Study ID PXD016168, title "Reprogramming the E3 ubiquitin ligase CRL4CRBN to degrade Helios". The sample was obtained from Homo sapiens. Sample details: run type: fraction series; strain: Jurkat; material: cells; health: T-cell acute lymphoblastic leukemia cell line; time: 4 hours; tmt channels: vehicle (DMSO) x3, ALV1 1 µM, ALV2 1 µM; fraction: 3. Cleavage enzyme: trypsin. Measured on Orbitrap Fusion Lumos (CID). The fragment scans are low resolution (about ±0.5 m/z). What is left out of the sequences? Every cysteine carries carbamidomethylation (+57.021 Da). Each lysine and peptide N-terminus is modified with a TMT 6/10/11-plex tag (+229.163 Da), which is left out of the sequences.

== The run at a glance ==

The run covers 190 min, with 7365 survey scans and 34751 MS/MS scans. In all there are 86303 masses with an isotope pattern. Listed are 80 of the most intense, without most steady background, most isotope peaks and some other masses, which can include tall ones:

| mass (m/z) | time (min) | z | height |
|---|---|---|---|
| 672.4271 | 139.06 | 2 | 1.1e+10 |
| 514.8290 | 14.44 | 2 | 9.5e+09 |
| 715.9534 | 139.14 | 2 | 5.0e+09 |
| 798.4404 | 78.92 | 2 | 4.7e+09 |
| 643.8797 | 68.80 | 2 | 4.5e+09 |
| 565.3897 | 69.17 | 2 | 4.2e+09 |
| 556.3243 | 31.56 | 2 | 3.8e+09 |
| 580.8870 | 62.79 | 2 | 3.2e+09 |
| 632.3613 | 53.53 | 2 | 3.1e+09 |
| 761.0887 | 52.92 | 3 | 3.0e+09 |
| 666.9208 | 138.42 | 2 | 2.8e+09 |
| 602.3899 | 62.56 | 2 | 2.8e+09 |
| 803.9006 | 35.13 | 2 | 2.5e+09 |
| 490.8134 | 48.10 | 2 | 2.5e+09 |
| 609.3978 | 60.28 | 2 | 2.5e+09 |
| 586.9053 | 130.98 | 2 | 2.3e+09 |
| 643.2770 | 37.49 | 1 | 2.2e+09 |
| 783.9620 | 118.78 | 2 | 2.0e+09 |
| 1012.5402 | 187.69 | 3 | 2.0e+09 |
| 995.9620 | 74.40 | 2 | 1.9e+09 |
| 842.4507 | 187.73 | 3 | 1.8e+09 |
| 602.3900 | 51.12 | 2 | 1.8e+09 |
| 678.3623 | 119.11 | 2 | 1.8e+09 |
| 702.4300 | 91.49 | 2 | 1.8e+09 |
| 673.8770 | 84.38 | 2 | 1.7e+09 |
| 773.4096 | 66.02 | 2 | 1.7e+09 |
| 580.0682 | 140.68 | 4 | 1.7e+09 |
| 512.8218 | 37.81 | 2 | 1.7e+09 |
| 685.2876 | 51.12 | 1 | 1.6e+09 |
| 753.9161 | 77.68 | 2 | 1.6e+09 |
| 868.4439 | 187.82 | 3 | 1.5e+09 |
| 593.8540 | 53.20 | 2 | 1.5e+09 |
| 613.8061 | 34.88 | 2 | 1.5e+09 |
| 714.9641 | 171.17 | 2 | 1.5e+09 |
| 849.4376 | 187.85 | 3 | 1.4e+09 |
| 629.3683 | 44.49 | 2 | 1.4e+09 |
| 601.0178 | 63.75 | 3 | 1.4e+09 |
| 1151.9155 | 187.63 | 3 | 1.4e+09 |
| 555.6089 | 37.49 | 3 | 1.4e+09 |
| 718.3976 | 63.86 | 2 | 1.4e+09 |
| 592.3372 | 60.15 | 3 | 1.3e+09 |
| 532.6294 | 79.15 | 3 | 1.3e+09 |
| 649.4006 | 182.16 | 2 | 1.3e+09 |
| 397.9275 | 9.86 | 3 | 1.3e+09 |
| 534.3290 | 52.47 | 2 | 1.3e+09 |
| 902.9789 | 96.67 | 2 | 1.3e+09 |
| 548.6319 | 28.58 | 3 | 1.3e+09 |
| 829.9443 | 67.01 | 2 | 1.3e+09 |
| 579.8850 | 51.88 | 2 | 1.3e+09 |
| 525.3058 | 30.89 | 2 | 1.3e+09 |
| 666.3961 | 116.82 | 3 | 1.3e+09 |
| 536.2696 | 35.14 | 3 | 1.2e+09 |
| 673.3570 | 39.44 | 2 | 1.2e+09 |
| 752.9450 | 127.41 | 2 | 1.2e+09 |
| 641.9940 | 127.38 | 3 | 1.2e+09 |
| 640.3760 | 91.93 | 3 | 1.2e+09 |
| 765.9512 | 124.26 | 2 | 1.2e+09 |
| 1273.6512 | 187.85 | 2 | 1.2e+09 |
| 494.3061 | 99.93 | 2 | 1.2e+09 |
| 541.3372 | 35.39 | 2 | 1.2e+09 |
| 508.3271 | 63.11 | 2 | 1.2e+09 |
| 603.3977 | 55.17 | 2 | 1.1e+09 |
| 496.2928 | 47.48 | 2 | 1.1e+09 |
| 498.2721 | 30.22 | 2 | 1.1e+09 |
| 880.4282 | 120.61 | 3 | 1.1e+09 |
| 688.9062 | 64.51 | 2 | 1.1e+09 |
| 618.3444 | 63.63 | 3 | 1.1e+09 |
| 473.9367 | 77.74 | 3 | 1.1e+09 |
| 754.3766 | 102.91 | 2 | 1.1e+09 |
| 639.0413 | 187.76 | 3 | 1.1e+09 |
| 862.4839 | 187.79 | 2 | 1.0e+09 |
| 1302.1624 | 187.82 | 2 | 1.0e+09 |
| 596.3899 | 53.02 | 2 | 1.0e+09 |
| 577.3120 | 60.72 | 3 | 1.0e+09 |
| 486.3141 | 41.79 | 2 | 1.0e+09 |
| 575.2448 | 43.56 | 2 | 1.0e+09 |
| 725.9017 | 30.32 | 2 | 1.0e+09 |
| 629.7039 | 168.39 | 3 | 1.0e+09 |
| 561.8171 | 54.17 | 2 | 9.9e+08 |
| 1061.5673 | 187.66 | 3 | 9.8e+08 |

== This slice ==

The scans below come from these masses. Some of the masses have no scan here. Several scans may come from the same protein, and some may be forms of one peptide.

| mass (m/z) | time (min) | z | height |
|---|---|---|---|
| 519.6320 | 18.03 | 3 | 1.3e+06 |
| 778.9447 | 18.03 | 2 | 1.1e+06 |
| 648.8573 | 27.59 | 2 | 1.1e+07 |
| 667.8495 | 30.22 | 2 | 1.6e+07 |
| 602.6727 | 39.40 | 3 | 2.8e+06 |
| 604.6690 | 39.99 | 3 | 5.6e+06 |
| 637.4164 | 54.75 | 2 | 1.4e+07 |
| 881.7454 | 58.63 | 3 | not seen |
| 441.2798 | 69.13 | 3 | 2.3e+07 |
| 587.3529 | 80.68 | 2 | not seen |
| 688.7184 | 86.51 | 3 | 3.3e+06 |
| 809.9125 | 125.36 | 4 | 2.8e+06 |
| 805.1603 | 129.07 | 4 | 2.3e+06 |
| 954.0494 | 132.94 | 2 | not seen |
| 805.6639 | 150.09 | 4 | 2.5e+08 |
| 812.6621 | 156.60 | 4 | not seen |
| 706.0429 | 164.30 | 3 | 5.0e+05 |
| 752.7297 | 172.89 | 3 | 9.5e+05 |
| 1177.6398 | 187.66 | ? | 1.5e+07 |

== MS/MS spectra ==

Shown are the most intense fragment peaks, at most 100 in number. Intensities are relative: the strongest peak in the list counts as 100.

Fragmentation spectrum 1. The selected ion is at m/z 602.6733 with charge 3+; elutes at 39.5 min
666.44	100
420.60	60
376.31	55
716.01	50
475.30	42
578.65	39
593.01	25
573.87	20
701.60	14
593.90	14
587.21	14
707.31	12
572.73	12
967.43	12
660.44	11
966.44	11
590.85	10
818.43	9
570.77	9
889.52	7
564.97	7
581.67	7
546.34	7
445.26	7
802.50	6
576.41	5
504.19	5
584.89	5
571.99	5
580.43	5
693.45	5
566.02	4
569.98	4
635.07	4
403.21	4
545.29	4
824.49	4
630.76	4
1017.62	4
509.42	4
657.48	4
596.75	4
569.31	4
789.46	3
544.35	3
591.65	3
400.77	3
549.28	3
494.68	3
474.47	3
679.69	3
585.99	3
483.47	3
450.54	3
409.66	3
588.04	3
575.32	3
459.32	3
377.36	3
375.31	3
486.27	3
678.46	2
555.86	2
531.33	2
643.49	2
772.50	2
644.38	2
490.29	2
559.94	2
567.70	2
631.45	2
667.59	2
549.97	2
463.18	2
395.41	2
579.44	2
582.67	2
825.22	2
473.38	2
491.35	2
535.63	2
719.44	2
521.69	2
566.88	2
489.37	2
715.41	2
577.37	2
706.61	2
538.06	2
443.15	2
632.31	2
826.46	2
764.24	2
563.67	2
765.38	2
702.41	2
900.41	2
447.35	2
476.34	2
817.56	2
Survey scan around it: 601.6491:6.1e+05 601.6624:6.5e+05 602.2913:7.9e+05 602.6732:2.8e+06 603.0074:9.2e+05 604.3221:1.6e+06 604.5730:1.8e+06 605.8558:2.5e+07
Best hit: ESVSSVAQENAVK
Reliability: 99%
Fragment annotation:
376.31  y1
377.36  y1 M+1
475.30  y2
476.34  y2 M+1
544.35  y8++
545.29  b3
546.34  y3
573.87  b9++
660.44  y4
666.44  b11++
716.01  b12++
789.46  y5
818.43  b6
889.52  b7
1017.62  b8

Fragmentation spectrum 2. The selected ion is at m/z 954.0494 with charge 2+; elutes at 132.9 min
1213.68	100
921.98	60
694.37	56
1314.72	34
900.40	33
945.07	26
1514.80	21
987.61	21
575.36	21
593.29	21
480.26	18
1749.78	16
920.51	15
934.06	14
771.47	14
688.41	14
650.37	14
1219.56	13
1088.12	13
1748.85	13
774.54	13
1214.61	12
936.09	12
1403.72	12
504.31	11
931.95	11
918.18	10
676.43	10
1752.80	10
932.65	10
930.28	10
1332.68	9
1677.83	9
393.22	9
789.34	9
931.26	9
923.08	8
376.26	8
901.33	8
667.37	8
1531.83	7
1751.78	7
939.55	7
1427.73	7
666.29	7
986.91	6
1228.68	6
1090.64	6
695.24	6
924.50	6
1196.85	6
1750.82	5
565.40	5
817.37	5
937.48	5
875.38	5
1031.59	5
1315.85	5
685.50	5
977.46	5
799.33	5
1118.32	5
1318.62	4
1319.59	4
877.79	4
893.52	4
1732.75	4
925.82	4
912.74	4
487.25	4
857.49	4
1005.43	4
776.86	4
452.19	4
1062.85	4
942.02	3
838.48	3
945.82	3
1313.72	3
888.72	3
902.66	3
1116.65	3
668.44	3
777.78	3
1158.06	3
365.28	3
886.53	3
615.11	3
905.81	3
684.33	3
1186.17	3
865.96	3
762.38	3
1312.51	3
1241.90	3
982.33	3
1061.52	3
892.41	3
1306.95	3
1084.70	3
Best hit: YSLTPEGLELAQK
Reliability: 99%
Fragment annotation:
365.28  a1
376.26  y1
393.22  b1
452.19  a2
480.26  b2
487.25  y2-NH3
504.31  y2
565.40  a3
575.36  y3 or b3-H2O
593.29  b3
666.29  a4
676.43  b4-H2O
688.41  y4
694.37  b4
695.24  b4 M+1
817.37  y5
920.51  b6
945.07  prec-H2O++
977.46  b7
987.61  y7
1090.64  b8
1116.65  y8
1213.68  y9
1214.61  y9 M+1
1219.56  b9
1314.72  y10
1315.85  y10 M+1
1332.68  b10
1403.72  b11
1427.73  y11
1514.80  y12
1531.83  b12

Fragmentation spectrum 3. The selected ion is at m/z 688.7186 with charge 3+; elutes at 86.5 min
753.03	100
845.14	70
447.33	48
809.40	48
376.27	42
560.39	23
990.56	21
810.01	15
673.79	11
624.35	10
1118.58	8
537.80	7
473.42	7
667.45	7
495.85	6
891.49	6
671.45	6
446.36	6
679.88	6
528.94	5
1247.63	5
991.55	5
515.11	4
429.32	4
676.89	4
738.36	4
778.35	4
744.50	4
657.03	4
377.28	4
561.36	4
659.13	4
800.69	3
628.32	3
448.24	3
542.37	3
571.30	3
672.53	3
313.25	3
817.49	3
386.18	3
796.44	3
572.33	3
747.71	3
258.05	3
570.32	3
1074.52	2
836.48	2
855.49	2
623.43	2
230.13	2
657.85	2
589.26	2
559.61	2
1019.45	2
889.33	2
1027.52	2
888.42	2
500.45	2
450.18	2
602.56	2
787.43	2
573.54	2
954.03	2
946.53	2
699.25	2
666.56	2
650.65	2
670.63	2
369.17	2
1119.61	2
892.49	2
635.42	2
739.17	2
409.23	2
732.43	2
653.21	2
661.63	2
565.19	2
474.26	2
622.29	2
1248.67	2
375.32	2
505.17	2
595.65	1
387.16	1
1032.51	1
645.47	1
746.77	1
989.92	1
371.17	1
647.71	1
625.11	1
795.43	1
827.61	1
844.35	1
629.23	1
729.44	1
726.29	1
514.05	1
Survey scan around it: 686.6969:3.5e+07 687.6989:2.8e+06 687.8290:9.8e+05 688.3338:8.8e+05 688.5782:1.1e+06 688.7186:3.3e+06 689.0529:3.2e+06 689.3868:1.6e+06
Best hit: YQEQLVQEQELAK
Reliability: 99%
Fragment annotation:
376.27  y1
377.28  y1 M+1
429.32  y2-H2O
447.33  y2
448.24  y2 M+1
495.85  b6++
537.80  y7++
542.37  y3-H2O
560.39  y3
561.36  y3 M+1
624.35  b8++
671.45  y4-H2O
672.53  y4-H2O M+1
753.03  b10++
778.35  b4
809.40  b11++
817.49  y5
845.14  b12++
891.49  b5
892.49  b5 M+1
990.56  b6
991.55  b6 M+1
1074.52  y7
1118.58  b7
1119.61  b7 M+1
1247.63  b8
1248.67  b8 M+1

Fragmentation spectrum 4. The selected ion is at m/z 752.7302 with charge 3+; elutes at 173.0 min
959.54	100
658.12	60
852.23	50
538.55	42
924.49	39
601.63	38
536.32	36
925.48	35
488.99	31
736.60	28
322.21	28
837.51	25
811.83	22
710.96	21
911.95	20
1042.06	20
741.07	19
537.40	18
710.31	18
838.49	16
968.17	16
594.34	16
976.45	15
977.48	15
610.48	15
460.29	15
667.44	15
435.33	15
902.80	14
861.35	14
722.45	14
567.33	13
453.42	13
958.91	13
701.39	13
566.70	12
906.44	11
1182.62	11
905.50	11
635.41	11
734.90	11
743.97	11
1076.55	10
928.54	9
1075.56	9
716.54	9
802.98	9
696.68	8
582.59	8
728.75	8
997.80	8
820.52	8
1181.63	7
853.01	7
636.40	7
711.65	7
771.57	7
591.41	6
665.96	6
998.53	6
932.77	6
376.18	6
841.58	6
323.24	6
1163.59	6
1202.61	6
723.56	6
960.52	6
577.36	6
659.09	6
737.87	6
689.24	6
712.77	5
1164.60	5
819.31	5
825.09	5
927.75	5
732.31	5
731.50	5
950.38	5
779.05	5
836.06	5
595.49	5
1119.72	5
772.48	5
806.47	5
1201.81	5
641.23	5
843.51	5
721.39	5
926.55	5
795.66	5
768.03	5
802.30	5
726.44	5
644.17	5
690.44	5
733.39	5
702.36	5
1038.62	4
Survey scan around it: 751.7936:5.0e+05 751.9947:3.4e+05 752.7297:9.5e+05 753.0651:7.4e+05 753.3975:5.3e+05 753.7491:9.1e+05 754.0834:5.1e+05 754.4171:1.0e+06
Best hit: NSYPDVAVGSLSDSVTIFR
Reliability: 99%
Fragment annotation:
322.21  y2
435.33  y3
488.99  b7++
536.32  y4
566.70  b9++
591.41  y11++
594.34  b3
595.49  b3 M+1
601.63  b10-H2O++
610.48  b10++
635.41  y5
658.12  b11-H2O++
701.39  b12-H2O++
710.31  b12++
722.45  y6
723.56  y6 M+1
806.47  b5
837.51  y7
838.49  y7 M+1
852.23  b15-H2O++
905.50  b6
906.44  y8-H2O
911.95  b16++
924.49  y8
968.17  b17++
976.45  b7
1075.56  b8
1181.63  y11
1202.61  b10-NH3

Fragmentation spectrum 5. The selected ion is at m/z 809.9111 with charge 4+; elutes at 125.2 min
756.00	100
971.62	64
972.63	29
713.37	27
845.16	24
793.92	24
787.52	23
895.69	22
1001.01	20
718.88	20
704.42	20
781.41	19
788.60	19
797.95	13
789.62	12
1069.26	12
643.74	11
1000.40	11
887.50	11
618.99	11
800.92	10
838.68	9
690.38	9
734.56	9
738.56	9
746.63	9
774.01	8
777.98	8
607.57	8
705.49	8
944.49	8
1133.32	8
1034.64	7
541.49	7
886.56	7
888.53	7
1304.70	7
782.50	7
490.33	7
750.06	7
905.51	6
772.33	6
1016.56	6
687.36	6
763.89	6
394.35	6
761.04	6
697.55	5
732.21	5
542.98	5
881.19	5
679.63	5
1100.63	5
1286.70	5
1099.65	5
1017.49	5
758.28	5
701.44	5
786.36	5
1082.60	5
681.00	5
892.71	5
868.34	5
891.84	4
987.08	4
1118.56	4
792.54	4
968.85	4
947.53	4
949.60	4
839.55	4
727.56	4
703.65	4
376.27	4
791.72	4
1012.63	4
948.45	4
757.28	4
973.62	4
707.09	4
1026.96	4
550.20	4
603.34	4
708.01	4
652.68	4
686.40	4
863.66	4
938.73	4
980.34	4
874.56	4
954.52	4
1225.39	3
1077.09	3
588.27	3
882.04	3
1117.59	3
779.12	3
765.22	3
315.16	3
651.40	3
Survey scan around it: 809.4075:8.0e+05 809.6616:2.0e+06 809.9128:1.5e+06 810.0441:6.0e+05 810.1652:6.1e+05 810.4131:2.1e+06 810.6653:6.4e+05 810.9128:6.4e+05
Best hit: FIVDGWHEM(+15.99)DAEN(+0.98)PLHQPSPSLNK
Reliability: 85%
Fragment annotation:
376.27  y1
603.34  y3
607.57  b8++
618.99  y9++
690.38  y4
704.42  b4
705.49  b4 M+1
738.56  b10++
756.00  b17+++
774.01  b11++
781.41  y12++
787.52  y5
838.68  b12++
845.16  y20+++
874.56  y6
947.53  b6
971.62  y7
972.63  y7 M+1
1001.01  b15++
1012.63  y16++
1077.09  y17++
1099.65  y8

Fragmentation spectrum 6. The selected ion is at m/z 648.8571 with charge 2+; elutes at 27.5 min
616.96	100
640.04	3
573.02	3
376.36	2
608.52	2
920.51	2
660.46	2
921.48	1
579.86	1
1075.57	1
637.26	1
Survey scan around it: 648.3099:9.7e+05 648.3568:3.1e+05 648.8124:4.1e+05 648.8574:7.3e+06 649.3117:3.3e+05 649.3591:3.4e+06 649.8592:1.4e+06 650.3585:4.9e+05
Best hit: M(+15.99)MENGIK
Reliability: 65%
Lower-ranked matches: M(+15.99)ACEALK (10%)
The evidence is split between these peptides.
Fragment annotation for the first candidate:
376.36  y1
637.26  b3
640.04  prec-H2O++
660.46  y4
920.51  y6
921.48  b6

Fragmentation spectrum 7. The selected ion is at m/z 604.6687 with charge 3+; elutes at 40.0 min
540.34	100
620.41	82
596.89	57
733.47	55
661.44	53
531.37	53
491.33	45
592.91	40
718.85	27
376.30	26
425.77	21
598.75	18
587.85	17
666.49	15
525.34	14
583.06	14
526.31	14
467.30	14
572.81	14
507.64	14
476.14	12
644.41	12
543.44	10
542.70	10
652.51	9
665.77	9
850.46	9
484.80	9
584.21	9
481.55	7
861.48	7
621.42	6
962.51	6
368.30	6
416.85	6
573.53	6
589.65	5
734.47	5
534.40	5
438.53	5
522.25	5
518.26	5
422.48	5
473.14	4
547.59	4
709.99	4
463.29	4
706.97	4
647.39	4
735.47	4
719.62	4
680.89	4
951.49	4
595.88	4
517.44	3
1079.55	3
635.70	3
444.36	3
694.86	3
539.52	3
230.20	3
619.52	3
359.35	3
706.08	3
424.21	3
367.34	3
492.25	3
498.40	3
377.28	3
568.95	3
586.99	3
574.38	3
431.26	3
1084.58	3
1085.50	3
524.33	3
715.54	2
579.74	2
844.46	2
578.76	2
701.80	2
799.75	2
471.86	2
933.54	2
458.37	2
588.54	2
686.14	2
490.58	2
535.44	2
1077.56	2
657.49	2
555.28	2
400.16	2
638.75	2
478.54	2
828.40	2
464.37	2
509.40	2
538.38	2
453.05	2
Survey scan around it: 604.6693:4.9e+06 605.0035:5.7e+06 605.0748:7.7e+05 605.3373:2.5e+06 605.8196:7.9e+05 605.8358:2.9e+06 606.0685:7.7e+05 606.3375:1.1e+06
Best hit: GHTPLDTQLEDK
Reliability: 99%
Fragment annotation:
376.30  y1
377.28  y1 M+1
424.21  b2
425.77  b6++
467.30  b7-H2O++
476.14  b7++
491.33  y2
492.25  y2 M+1
525.34  b3
531.37  b8-H2O++
540.34  b8++
595.88  y8++
596.89  b9++
598.75  prec-H2O+++
620.41  y3
621.42  y3 M+1
644.41  y9++
652.51  b10-H2O++
661.44  b10++
718.85  b11++
733.47  y4
734.47  y4 M+1
844.46  y5-NH3
850.46  b6
861.48  y5
933.54  b7-H2O
951.49  b7
962.51  y6
1077.56  y7
1079.55  b8

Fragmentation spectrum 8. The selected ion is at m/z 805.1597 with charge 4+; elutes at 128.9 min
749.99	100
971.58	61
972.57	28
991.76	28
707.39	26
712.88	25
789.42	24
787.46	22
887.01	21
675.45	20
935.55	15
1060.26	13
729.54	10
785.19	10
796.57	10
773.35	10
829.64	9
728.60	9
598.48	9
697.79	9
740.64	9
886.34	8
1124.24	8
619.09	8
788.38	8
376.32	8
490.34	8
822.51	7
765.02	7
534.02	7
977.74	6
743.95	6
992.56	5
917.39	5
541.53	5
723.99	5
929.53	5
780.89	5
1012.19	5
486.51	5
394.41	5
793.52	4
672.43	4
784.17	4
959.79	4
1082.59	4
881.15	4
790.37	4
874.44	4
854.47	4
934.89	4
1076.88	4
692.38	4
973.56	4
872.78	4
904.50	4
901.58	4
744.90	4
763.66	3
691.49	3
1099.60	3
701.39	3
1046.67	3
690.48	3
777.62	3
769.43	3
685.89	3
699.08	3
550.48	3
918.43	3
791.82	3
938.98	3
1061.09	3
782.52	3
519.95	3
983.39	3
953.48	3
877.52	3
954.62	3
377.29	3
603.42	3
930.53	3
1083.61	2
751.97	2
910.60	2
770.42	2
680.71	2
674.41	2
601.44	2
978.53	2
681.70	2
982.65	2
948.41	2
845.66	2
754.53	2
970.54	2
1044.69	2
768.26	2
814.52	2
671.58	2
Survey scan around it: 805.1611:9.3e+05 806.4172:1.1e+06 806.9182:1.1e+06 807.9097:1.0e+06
Compared with scan 5, the neutral mass is about 19.01 Da lighter. Recurring here: scan 5's y1, y3, y4, y5, y6, y7 and y8. Shifted by that mass, divided by the ion's charge: that scan's b8++ to 598.48, b10++ to 729.54, b12++ to 829.64, b15++ to 991.76, b17+++ to 749.99.
Best hit: FIVD(-18.01)GWHEM(+15.99)DAENPLHQPSPSLNK
Reliability: 75%
Fragment annotation:
376.32  y1
598.48  b8++
603.42  y3
675.45  y10++ or y16+++
690.48  y4
707.39  b16+++
729.54  b10++
749.99  b17+++
787.46  y5
788.38  y5 M+1
829.64  b12++
874.44  y6
886.34  b13++
971.58  y7
972.57  y7 M+1
991.76  b15++
1060.26  b16++
1099.60  y8
1124.24  b17++

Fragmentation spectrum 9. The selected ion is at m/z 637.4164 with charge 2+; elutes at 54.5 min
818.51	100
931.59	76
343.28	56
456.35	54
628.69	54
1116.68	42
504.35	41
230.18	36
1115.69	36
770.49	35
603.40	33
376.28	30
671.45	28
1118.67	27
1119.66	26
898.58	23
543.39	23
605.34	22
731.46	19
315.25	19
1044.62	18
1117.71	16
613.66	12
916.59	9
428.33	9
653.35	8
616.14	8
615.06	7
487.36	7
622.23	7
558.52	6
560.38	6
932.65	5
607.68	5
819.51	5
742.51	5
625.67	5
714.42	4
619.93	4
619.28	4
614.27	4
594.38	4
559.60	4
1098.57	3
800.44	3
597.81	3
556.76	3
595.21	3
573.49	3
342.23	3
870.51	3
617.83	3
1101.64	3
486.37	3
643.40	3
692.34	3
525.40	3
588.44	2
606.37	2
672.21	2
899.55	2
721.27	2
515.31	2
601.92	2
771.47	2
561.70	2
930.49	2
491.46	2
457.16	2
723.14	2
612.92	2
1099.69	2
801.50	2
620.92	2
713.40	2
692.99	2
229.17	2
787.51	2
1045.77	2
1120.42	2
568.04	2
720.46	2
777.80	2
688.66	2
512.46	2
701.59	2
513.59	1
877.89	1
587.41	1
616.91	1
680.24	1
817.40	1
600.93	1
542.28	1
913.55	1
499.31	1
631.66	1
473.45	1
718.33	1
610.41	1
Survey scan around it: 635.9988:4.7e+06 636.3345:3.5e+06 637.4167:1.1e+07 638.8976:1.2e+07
Best hit: LISQVQK
Reliability: 99%
Fragment annotation:
315.25  a1
343.28  b1
376.28  y1
428.33  a2
456.35  b2
457.16  b2 M+1
486.37  y2-H2O
487.36  y2-NH3
504.35  y2
515.31  a3
525.40  b3-H2O
543.39  b3
603.40  y3
628.69  prec-H2O++
653.35  b4-H2O
671.45  b4
714.42  y4-NH3
731.46  y4
742.51  a5
770.49  b5
771.47  b5 M+1
800.44  y5-H2O
818.51  y5
819.51  y5 M+1
898.58  b6
899.55  b6 M+1
931.59  y6
932.65  y6 M+1

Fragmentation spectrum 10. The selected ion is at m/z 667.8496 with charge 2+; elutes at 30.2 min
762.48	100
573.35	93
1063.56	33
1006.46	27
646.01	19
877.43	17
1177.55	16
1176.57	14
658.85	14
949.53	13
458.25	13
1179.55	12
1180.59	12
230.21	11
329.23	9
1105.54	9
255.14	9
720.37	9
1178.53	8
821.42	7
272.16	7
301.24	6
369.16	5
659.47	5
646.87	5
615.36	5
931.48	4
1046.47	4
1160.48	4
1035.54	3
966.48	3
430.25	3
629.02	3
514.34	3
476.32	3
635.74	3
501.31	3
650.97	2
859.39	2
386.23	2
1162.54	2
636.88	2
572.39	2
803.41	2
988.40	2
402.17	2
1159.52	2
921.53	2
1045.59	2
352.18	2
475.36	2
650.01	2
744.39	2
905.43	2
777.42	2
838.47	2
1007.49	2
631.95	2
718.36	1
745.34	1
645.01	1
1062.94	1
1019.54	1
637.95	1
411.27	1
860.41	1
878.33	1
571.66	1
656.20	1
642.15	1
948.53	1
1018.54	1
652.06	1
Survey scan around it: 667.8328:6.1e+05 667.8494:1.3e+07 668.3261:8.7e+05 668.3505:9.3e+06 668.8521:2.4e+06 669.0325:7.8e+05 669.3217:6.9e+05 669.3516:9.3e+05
Best hit: VEDFTQNPR
Reliability: 99%
Fragment annotation:
255.14  y2-NH3
272.16  y2
301.24  a1
329.23  b1
369.16  y3-NH3
386.23  y3
430.25  a2
458.25  b2
514.34  y4
573.35  b3
615.36  y5
658.85  prec-H2O++
720.37  b4
762.48  y6
803.41  b5-H2O
821.42  b5
859.39  y7-H2O
877.43  y7
878.33  y7 M+1
921.53  a6
931.48  b6-H2O
949.53  b6
988.40  y8-H2O
1006.46  y8
1007.49  y8 M+1
1035.54  a7
1046.47  b7-NH3
1063.56  b7
1160.48  b8

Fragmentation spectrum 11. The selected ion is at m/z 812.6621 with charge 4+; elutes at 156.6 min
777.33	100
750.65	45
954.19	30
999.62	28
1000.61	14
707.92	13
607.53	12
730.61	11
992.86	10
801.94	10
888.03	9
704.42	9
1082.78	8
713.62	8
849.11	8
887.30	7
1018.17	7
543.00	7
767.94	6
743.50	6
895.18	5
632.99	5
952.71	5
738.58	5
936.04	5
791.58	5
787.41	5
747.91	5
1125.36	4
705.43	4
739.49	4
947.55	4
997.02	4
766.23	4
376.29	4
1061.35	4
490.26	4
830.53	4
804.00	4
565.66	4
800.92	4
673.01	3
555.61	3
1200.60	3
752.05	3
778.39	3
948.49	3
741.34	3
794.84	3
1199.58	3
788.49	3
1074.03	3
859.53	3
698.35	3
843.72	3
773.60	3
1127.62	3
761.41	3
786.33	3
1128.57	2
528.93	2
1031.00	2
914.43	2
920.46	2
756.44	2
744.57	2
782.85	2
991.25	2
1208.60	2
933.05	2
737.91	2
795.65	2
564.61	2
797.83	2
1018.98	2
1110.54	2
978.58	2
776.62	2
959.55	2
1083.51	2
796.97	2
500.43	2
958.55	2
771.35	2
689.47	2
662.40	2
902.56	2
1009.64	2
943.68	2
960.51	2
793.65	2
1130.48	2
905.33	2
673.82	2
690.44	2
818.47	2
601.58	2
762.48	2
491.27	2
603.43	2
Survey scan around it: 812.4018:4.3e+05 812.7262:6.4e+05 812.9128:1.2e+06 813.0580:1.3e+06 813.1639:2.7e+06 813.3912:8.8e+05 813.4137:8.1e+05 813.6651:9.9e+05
Against scan 5, this peptide measures about 11.00 Da heavier. The peaks in common include that scan's b4, b6, b8++, y1 and y5. Shifted by that mass, divided by the ion's charge: that scan's y16++ to 1018.17, y17++ to 1082.78.
Best hit: FIVDGWHEMDAENPLHQPS(+27.99)PSLNK
Reliability: 85%
Fragment annotation:
376.29  y1
607.53  b8++
704.42  b4
705.43  b4 M+1
707.92  b16+++
730.61  b10++
750.65  b17+++
761.41  b5
762.48  b5 M+1
787.41  y5
788.49  y5 M+1
859.53  y13++
947.55  b6
948.49  b6 M+1
992.86  b15++
999.62  y7
1000.61  y7 M+1
1018.17  y16++
1082.78  y17++
1127.62  y8

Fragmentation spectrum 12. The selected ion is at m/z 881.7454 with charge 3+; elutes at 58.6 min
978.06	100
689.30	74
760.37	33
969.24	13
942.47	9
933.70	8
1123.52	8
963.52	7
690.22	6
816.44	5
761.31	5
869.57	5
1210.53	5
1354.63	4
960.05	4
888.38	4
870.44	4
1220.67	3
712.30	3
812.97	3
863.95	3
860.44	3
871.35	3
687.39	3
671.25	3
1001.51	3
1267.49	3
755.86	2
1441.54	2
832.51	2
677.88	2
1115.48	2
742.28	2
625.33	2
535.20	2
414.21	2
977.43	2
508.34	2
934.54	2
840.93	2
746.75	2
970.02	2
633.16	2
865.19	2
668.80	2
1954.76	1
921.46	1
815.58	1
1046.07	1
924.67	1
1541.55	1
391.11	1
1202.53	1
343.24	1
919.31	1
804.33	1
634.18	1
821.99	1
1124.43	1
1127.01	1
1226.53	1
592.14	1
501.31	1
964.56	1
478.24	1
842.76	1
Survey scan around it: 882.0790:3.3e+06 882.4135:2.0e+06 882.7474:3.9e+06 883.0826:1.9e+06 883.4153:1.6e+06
Best hit: LASGEEFCSGSSSNLQAPGGSSER
Reliability: 99%
Fragment annotation:
343.24  b1
478.24  y4
535.20  y5
671.25  y7-H2O
677.88  b11++
687.39  b5
689.30  y7
690.22  y7 M+1
712.30  b12-H2O++
742.28  y8-H2O
755.86  b13-H2O++
760.37  y8
761.31  y8 M+1
812.97  b14-H2O++
816.44  b6
869.57  b15-H2O++
888.38  y9
933.70  b16-H2O++
942.47  b16++
963.52  b7
964.56  b7 M+1
969.24  b17-H2O++
978.06  b17++
1001.51  y10
1123.52  b8
1124.43  b8 M+1
1202.53  y12
1210.53  b9
1267.49  b10
1354.63  b11
1441.54  b12

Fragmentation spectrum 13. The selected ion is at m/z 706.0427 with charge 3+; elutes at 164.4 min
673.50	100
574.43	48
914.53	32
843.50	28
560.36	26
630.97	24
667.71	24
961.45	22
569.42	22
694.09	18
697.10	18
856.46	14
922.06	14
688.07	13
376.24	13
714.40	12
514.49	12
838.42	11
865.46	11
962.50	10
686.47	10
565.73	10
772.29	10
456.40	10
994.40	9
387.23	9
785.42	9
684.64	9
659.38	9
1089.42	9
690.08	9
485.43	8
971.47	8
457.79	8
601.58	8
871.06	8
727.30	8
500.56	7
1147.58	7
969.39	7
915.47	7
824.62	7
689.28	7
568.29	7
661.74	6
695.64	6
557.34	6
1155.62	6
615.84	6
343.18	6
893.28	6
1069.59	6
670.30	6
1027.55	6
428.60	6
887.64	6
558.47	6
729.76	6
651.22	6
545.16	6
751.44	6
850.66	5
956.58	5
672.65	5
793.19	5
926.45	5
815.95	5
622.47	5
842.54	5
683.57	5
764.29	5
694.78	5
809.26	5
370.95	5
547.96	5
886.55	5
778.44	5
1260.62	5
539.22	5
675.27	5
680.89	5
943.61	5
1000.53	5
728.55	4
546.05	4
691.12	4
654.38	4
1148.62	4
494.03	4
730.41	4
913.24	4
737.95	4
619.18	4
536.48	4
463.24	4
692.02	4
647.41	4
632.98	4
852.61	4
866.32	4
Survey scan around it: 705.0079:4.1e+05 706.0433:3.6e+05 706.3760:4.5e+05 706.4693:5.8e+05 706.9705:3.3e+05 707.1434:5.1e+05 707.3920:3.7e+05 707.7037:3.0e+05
Best hit: TAASVLNNFIES(+79.97)PSK
Reliability: 90%
Fragment annotation:
376.24  y1
463.24  y2
485.43  y6++
560.36  y3 or b4
574.43  b9++
615.84  y8++
630.97  b10++
659.38  b5
673.50  prec-H3PO4+++
686.47  b11-H2O++
727.30  y4
838.42  y5-H2O
856.46  y5
886.55  b7
969.39  y6
1000.53  b8
1147.58  b9
1148.62  b9 M+1
1260.62  b10

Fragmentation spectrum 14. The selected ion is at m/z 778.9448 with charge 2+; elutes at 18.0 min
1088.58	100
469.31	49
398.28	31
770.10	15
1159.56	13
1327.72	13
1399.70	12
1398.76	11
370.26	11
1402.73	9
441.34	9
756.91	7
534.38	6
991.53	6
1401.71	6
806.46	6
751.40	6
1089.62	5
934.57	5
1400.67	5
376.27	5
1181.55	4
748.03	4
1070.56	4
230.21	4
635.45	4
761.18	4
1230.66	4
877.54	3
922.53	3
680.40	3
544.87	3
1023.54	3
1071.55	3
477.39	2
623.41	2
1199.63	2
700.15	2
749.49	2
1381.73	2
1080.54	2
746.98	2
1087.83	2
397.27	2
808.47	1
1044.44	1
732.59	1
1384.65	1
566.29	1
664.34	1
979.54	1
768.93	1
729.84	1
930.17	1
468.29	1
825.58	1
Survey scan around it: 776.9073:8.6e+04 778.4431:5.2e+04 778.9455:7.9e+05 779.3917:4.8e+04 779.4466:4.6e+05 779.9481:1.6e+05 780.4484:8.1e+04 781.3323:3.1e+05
Best hit: PAAPGGAGNTGTK
Reliability: 99%
Fragment annotation:
370.26  a2
376.27  y1
398.28  b2
441.34  a3
469.31  b3
477.39  y2
534.38  y3
544.87  y10++
623.41  b5
635.45  y4
680.40  b6
749.49  y5
751.40  b7
770.10  prec-H2O++
806.46  y6
808.47  b8
877.54  y7
922.53  b9
934.57  y8
991.53  y9
1023.54  b10
1070.56  y10-H2O
1080.54  b11
1088.58  y10
1089.62  y10 M+1
1159.56  y11
1181.55  b12
1230.66  y12

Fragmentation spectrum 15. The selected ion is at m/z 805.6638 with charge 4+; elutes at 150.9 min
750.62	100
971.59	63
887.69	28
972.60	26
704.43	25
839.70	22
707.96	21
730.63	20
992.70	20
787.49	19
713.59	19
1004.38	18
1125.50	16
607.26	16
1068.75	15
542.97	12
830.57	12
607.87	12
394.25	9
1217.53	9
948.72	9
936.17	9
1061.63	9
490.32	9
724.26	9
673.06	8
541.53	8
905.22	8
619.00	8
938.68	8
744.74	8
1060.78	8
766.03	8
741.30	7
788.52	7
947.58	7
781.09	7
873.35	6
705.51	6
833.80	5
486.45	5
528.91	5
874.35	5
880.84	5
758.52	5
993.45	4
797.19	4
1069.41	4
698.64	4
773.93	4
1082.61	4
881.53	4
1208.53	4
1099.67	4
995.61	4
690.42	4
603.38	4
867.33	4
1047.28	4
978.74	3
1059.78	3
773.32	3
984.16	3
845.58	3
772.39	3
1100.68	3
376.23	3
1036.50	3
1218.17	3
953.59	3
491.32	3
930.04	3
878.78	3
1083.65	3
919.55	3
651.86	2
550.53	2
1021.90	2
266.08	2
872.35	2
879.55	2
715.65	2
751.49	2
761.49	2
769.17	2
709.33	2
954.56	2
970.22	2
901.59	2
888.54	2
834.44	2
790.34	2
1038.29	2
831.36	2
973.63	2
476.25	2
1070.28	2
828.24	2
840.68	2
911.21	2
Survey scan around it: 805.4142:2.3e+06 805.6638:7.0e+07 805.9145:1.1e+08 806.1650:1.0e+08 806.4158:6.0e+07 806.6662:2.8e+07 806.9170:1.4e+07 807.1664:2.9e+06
Compared with scan 11, this peptide measures about 27.99 Da lighter. The peaks in common include that scan's b6, b8++, b10++, b15++, b16+++, b17+++, y1 and y5. Shifted by that mass, divided by the ion's charge: that scan's y7 to 971.59, y8 to 1099.67, y13++ to 845.58, y16++ to 1004.38, y17++ to 1068.75.
Best hit: FIVDGWHEMDAENPLHQPSPSLNK
Reliability: 99%
Fragment annotation:
376.23  y1
394.25  y5++
490.32  y2 or b2
542.97  b7++
603.38  y3
607.26  b8++
673.06  b9++
690.42  y4
704.43  b4
705.51  b4 M+1
707.96  b16+++
730.63  b10++
750.62  b17+++
761.49  b5
781.09  y12++
787.49  y5
788.52  y5 M+1
830.57  b12++
839.70  y20+++
845.58  y13++
887.69  b13++
936.17  b14++
938.68  y15++
947.58  b6
948.72  y23+++ or b23+++
953.59  y7-H2O
954.56  y7-H2O M+1
971.59  y7
972.60  y7 M+1
992.70  b15++
1004.38  y16++
1068.75  y17++
1082.61  y8-NH3
1083.65  y8-NH3 M+1
1099.67  y8
1100.68  y8 M+1
1125.50  b17++
1217.53  b19++

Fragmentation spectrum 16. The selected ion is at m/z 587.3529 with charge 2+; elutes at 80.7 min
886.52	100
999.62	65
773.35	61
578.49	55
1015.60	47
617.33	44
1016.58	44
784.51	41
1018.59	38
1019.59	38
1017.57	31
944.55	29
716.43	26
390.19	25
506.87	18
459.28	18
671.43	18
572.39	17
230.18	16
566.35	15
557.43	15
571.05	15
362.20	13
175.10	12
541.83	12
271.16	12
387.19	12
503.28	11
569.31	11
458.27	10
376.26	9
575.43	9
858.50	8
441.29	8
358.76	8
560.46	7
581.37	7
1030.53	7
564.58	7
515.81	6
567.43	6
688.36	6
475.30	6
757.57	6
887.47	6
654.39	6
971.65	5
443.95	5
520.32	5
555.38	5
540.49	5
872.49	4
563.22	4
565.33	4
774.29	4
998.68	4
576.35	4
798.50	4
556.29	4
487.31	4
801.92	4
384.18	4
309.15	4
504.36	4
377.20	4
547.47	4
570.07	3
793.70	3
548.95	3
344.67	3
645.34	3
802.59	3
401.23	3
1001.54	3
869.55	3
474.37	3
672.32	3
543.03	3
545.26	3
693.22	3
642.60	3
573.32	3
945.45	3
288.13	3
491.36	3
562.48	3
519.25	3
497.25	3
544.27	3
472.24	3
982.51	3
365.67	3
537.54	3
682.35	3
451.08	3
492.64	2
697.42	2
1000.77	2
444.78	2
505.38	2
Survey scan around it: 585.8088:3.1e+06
Best hit: CLNVGLIR
Reliability: 99%
Fragment annotation:
175.10  y1
271.16  y2-NH3
288.13  y2
362.20  a1
390.19  b1
401.23  y3
441.29  y4-NH3
458.27  y4
475.30  a2
503.28  b2
504.36  b2 M+1
557.43  y5
578.49  prec-H2O++
617.33  b3
654.39  y6-NH3
671.43  y6
672.32  y6 M+1
716.43  b4
773.35  b5
774.29  b5 M+1
784.51  y7
858.50  a6
869.55  b6-NH3
886.52  b6
887.47  b6 M+1
999.62  b7
1000.77  b7 M+1

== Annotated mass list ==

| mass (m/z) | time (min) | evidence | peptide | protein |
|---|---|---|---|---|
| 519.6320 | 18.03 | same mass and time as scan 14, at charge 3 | PAAPGGAGNTGTK | CKAP5 |
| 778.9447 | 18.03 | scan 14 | PAAPGGAGNTGTK | CKAP5 |
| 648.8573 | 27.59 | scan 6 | M(+15.99)MENGIK (uncertain) | FEN1, if the peptide is right |
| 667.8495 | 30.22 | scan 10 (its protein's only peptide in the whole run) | VEDFTQNPR | DHX37 (rests on one peptide) |
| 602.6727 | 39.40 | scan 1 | ESVSSVAQENAVK | TET2 |
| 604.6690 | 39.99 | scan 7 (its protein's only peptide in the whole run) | GHTPLDTQLEDK | CNTRL (rests on one peptide) |
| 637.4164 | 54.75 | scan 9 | LISQVQK | NCAPD3 |
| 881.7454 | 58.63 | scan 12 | LASGEEFCSGSSSNLQAPGGSSER | TET2 |
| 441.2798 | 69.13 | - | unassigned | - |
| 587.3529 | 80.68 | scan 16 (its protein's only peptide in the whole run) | CLNVGLIR | IRAK4 (rests on one peptide) |
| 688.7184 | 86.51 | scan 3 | YQEQLVQEQELAK | NCAPD3 |
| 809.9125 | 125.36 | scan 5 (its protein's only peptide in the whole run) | FIVDGWHEM(+15.99)DAEN(+0.98)PLHQPSPSLNK | HADH (rests on one peptide) |
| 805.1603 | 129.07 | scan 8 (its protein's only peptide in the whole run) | FIVD(-18.01)GWHEM(+15.99)DAENPLHQPSPSLNK (uncertain) | HADH, if the peptide is right (rests on one peptide) |
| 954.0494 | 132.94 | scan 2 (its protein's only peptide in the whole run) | YSLTPEGLELAQK | MUS81 (rests on one peptide) |
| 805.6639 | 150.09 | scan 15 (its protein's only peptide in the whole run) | FIVDGWHEMDAENPLHQPSPSLNK | HADH (rests on one peptide) |
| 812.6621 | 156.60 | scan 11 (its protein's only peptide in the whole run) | FIVDGWHEMDAENPLHQPS(+27.99)PSLNK | HADH (rests on one peptide) |
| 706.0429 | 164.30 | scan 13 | TAASVLNNFIES(+79.97)PSK | TET2 |
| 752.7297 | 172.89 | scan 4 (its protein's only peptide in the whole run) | NSYPDVAVGSLSDSVTIFR | ITGA6 (rests on one peptide) |
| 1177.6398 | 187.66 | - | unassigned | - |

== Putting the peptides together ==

- Scans 1, 12 and 13: 3 peptides of Methylcytosine dioxygenase TET2 (TET2, Q6N021). These scans cover residues 149-161, 346-369 and 1096-1110 of its 2002 residues.
- Scans 3 and 9: 2 peptides of Condensin-2 complex subunit D3 (NCAPD3, P42695). These scans cover residues 1188-1194 and 1259-1271 of its 1498 residues.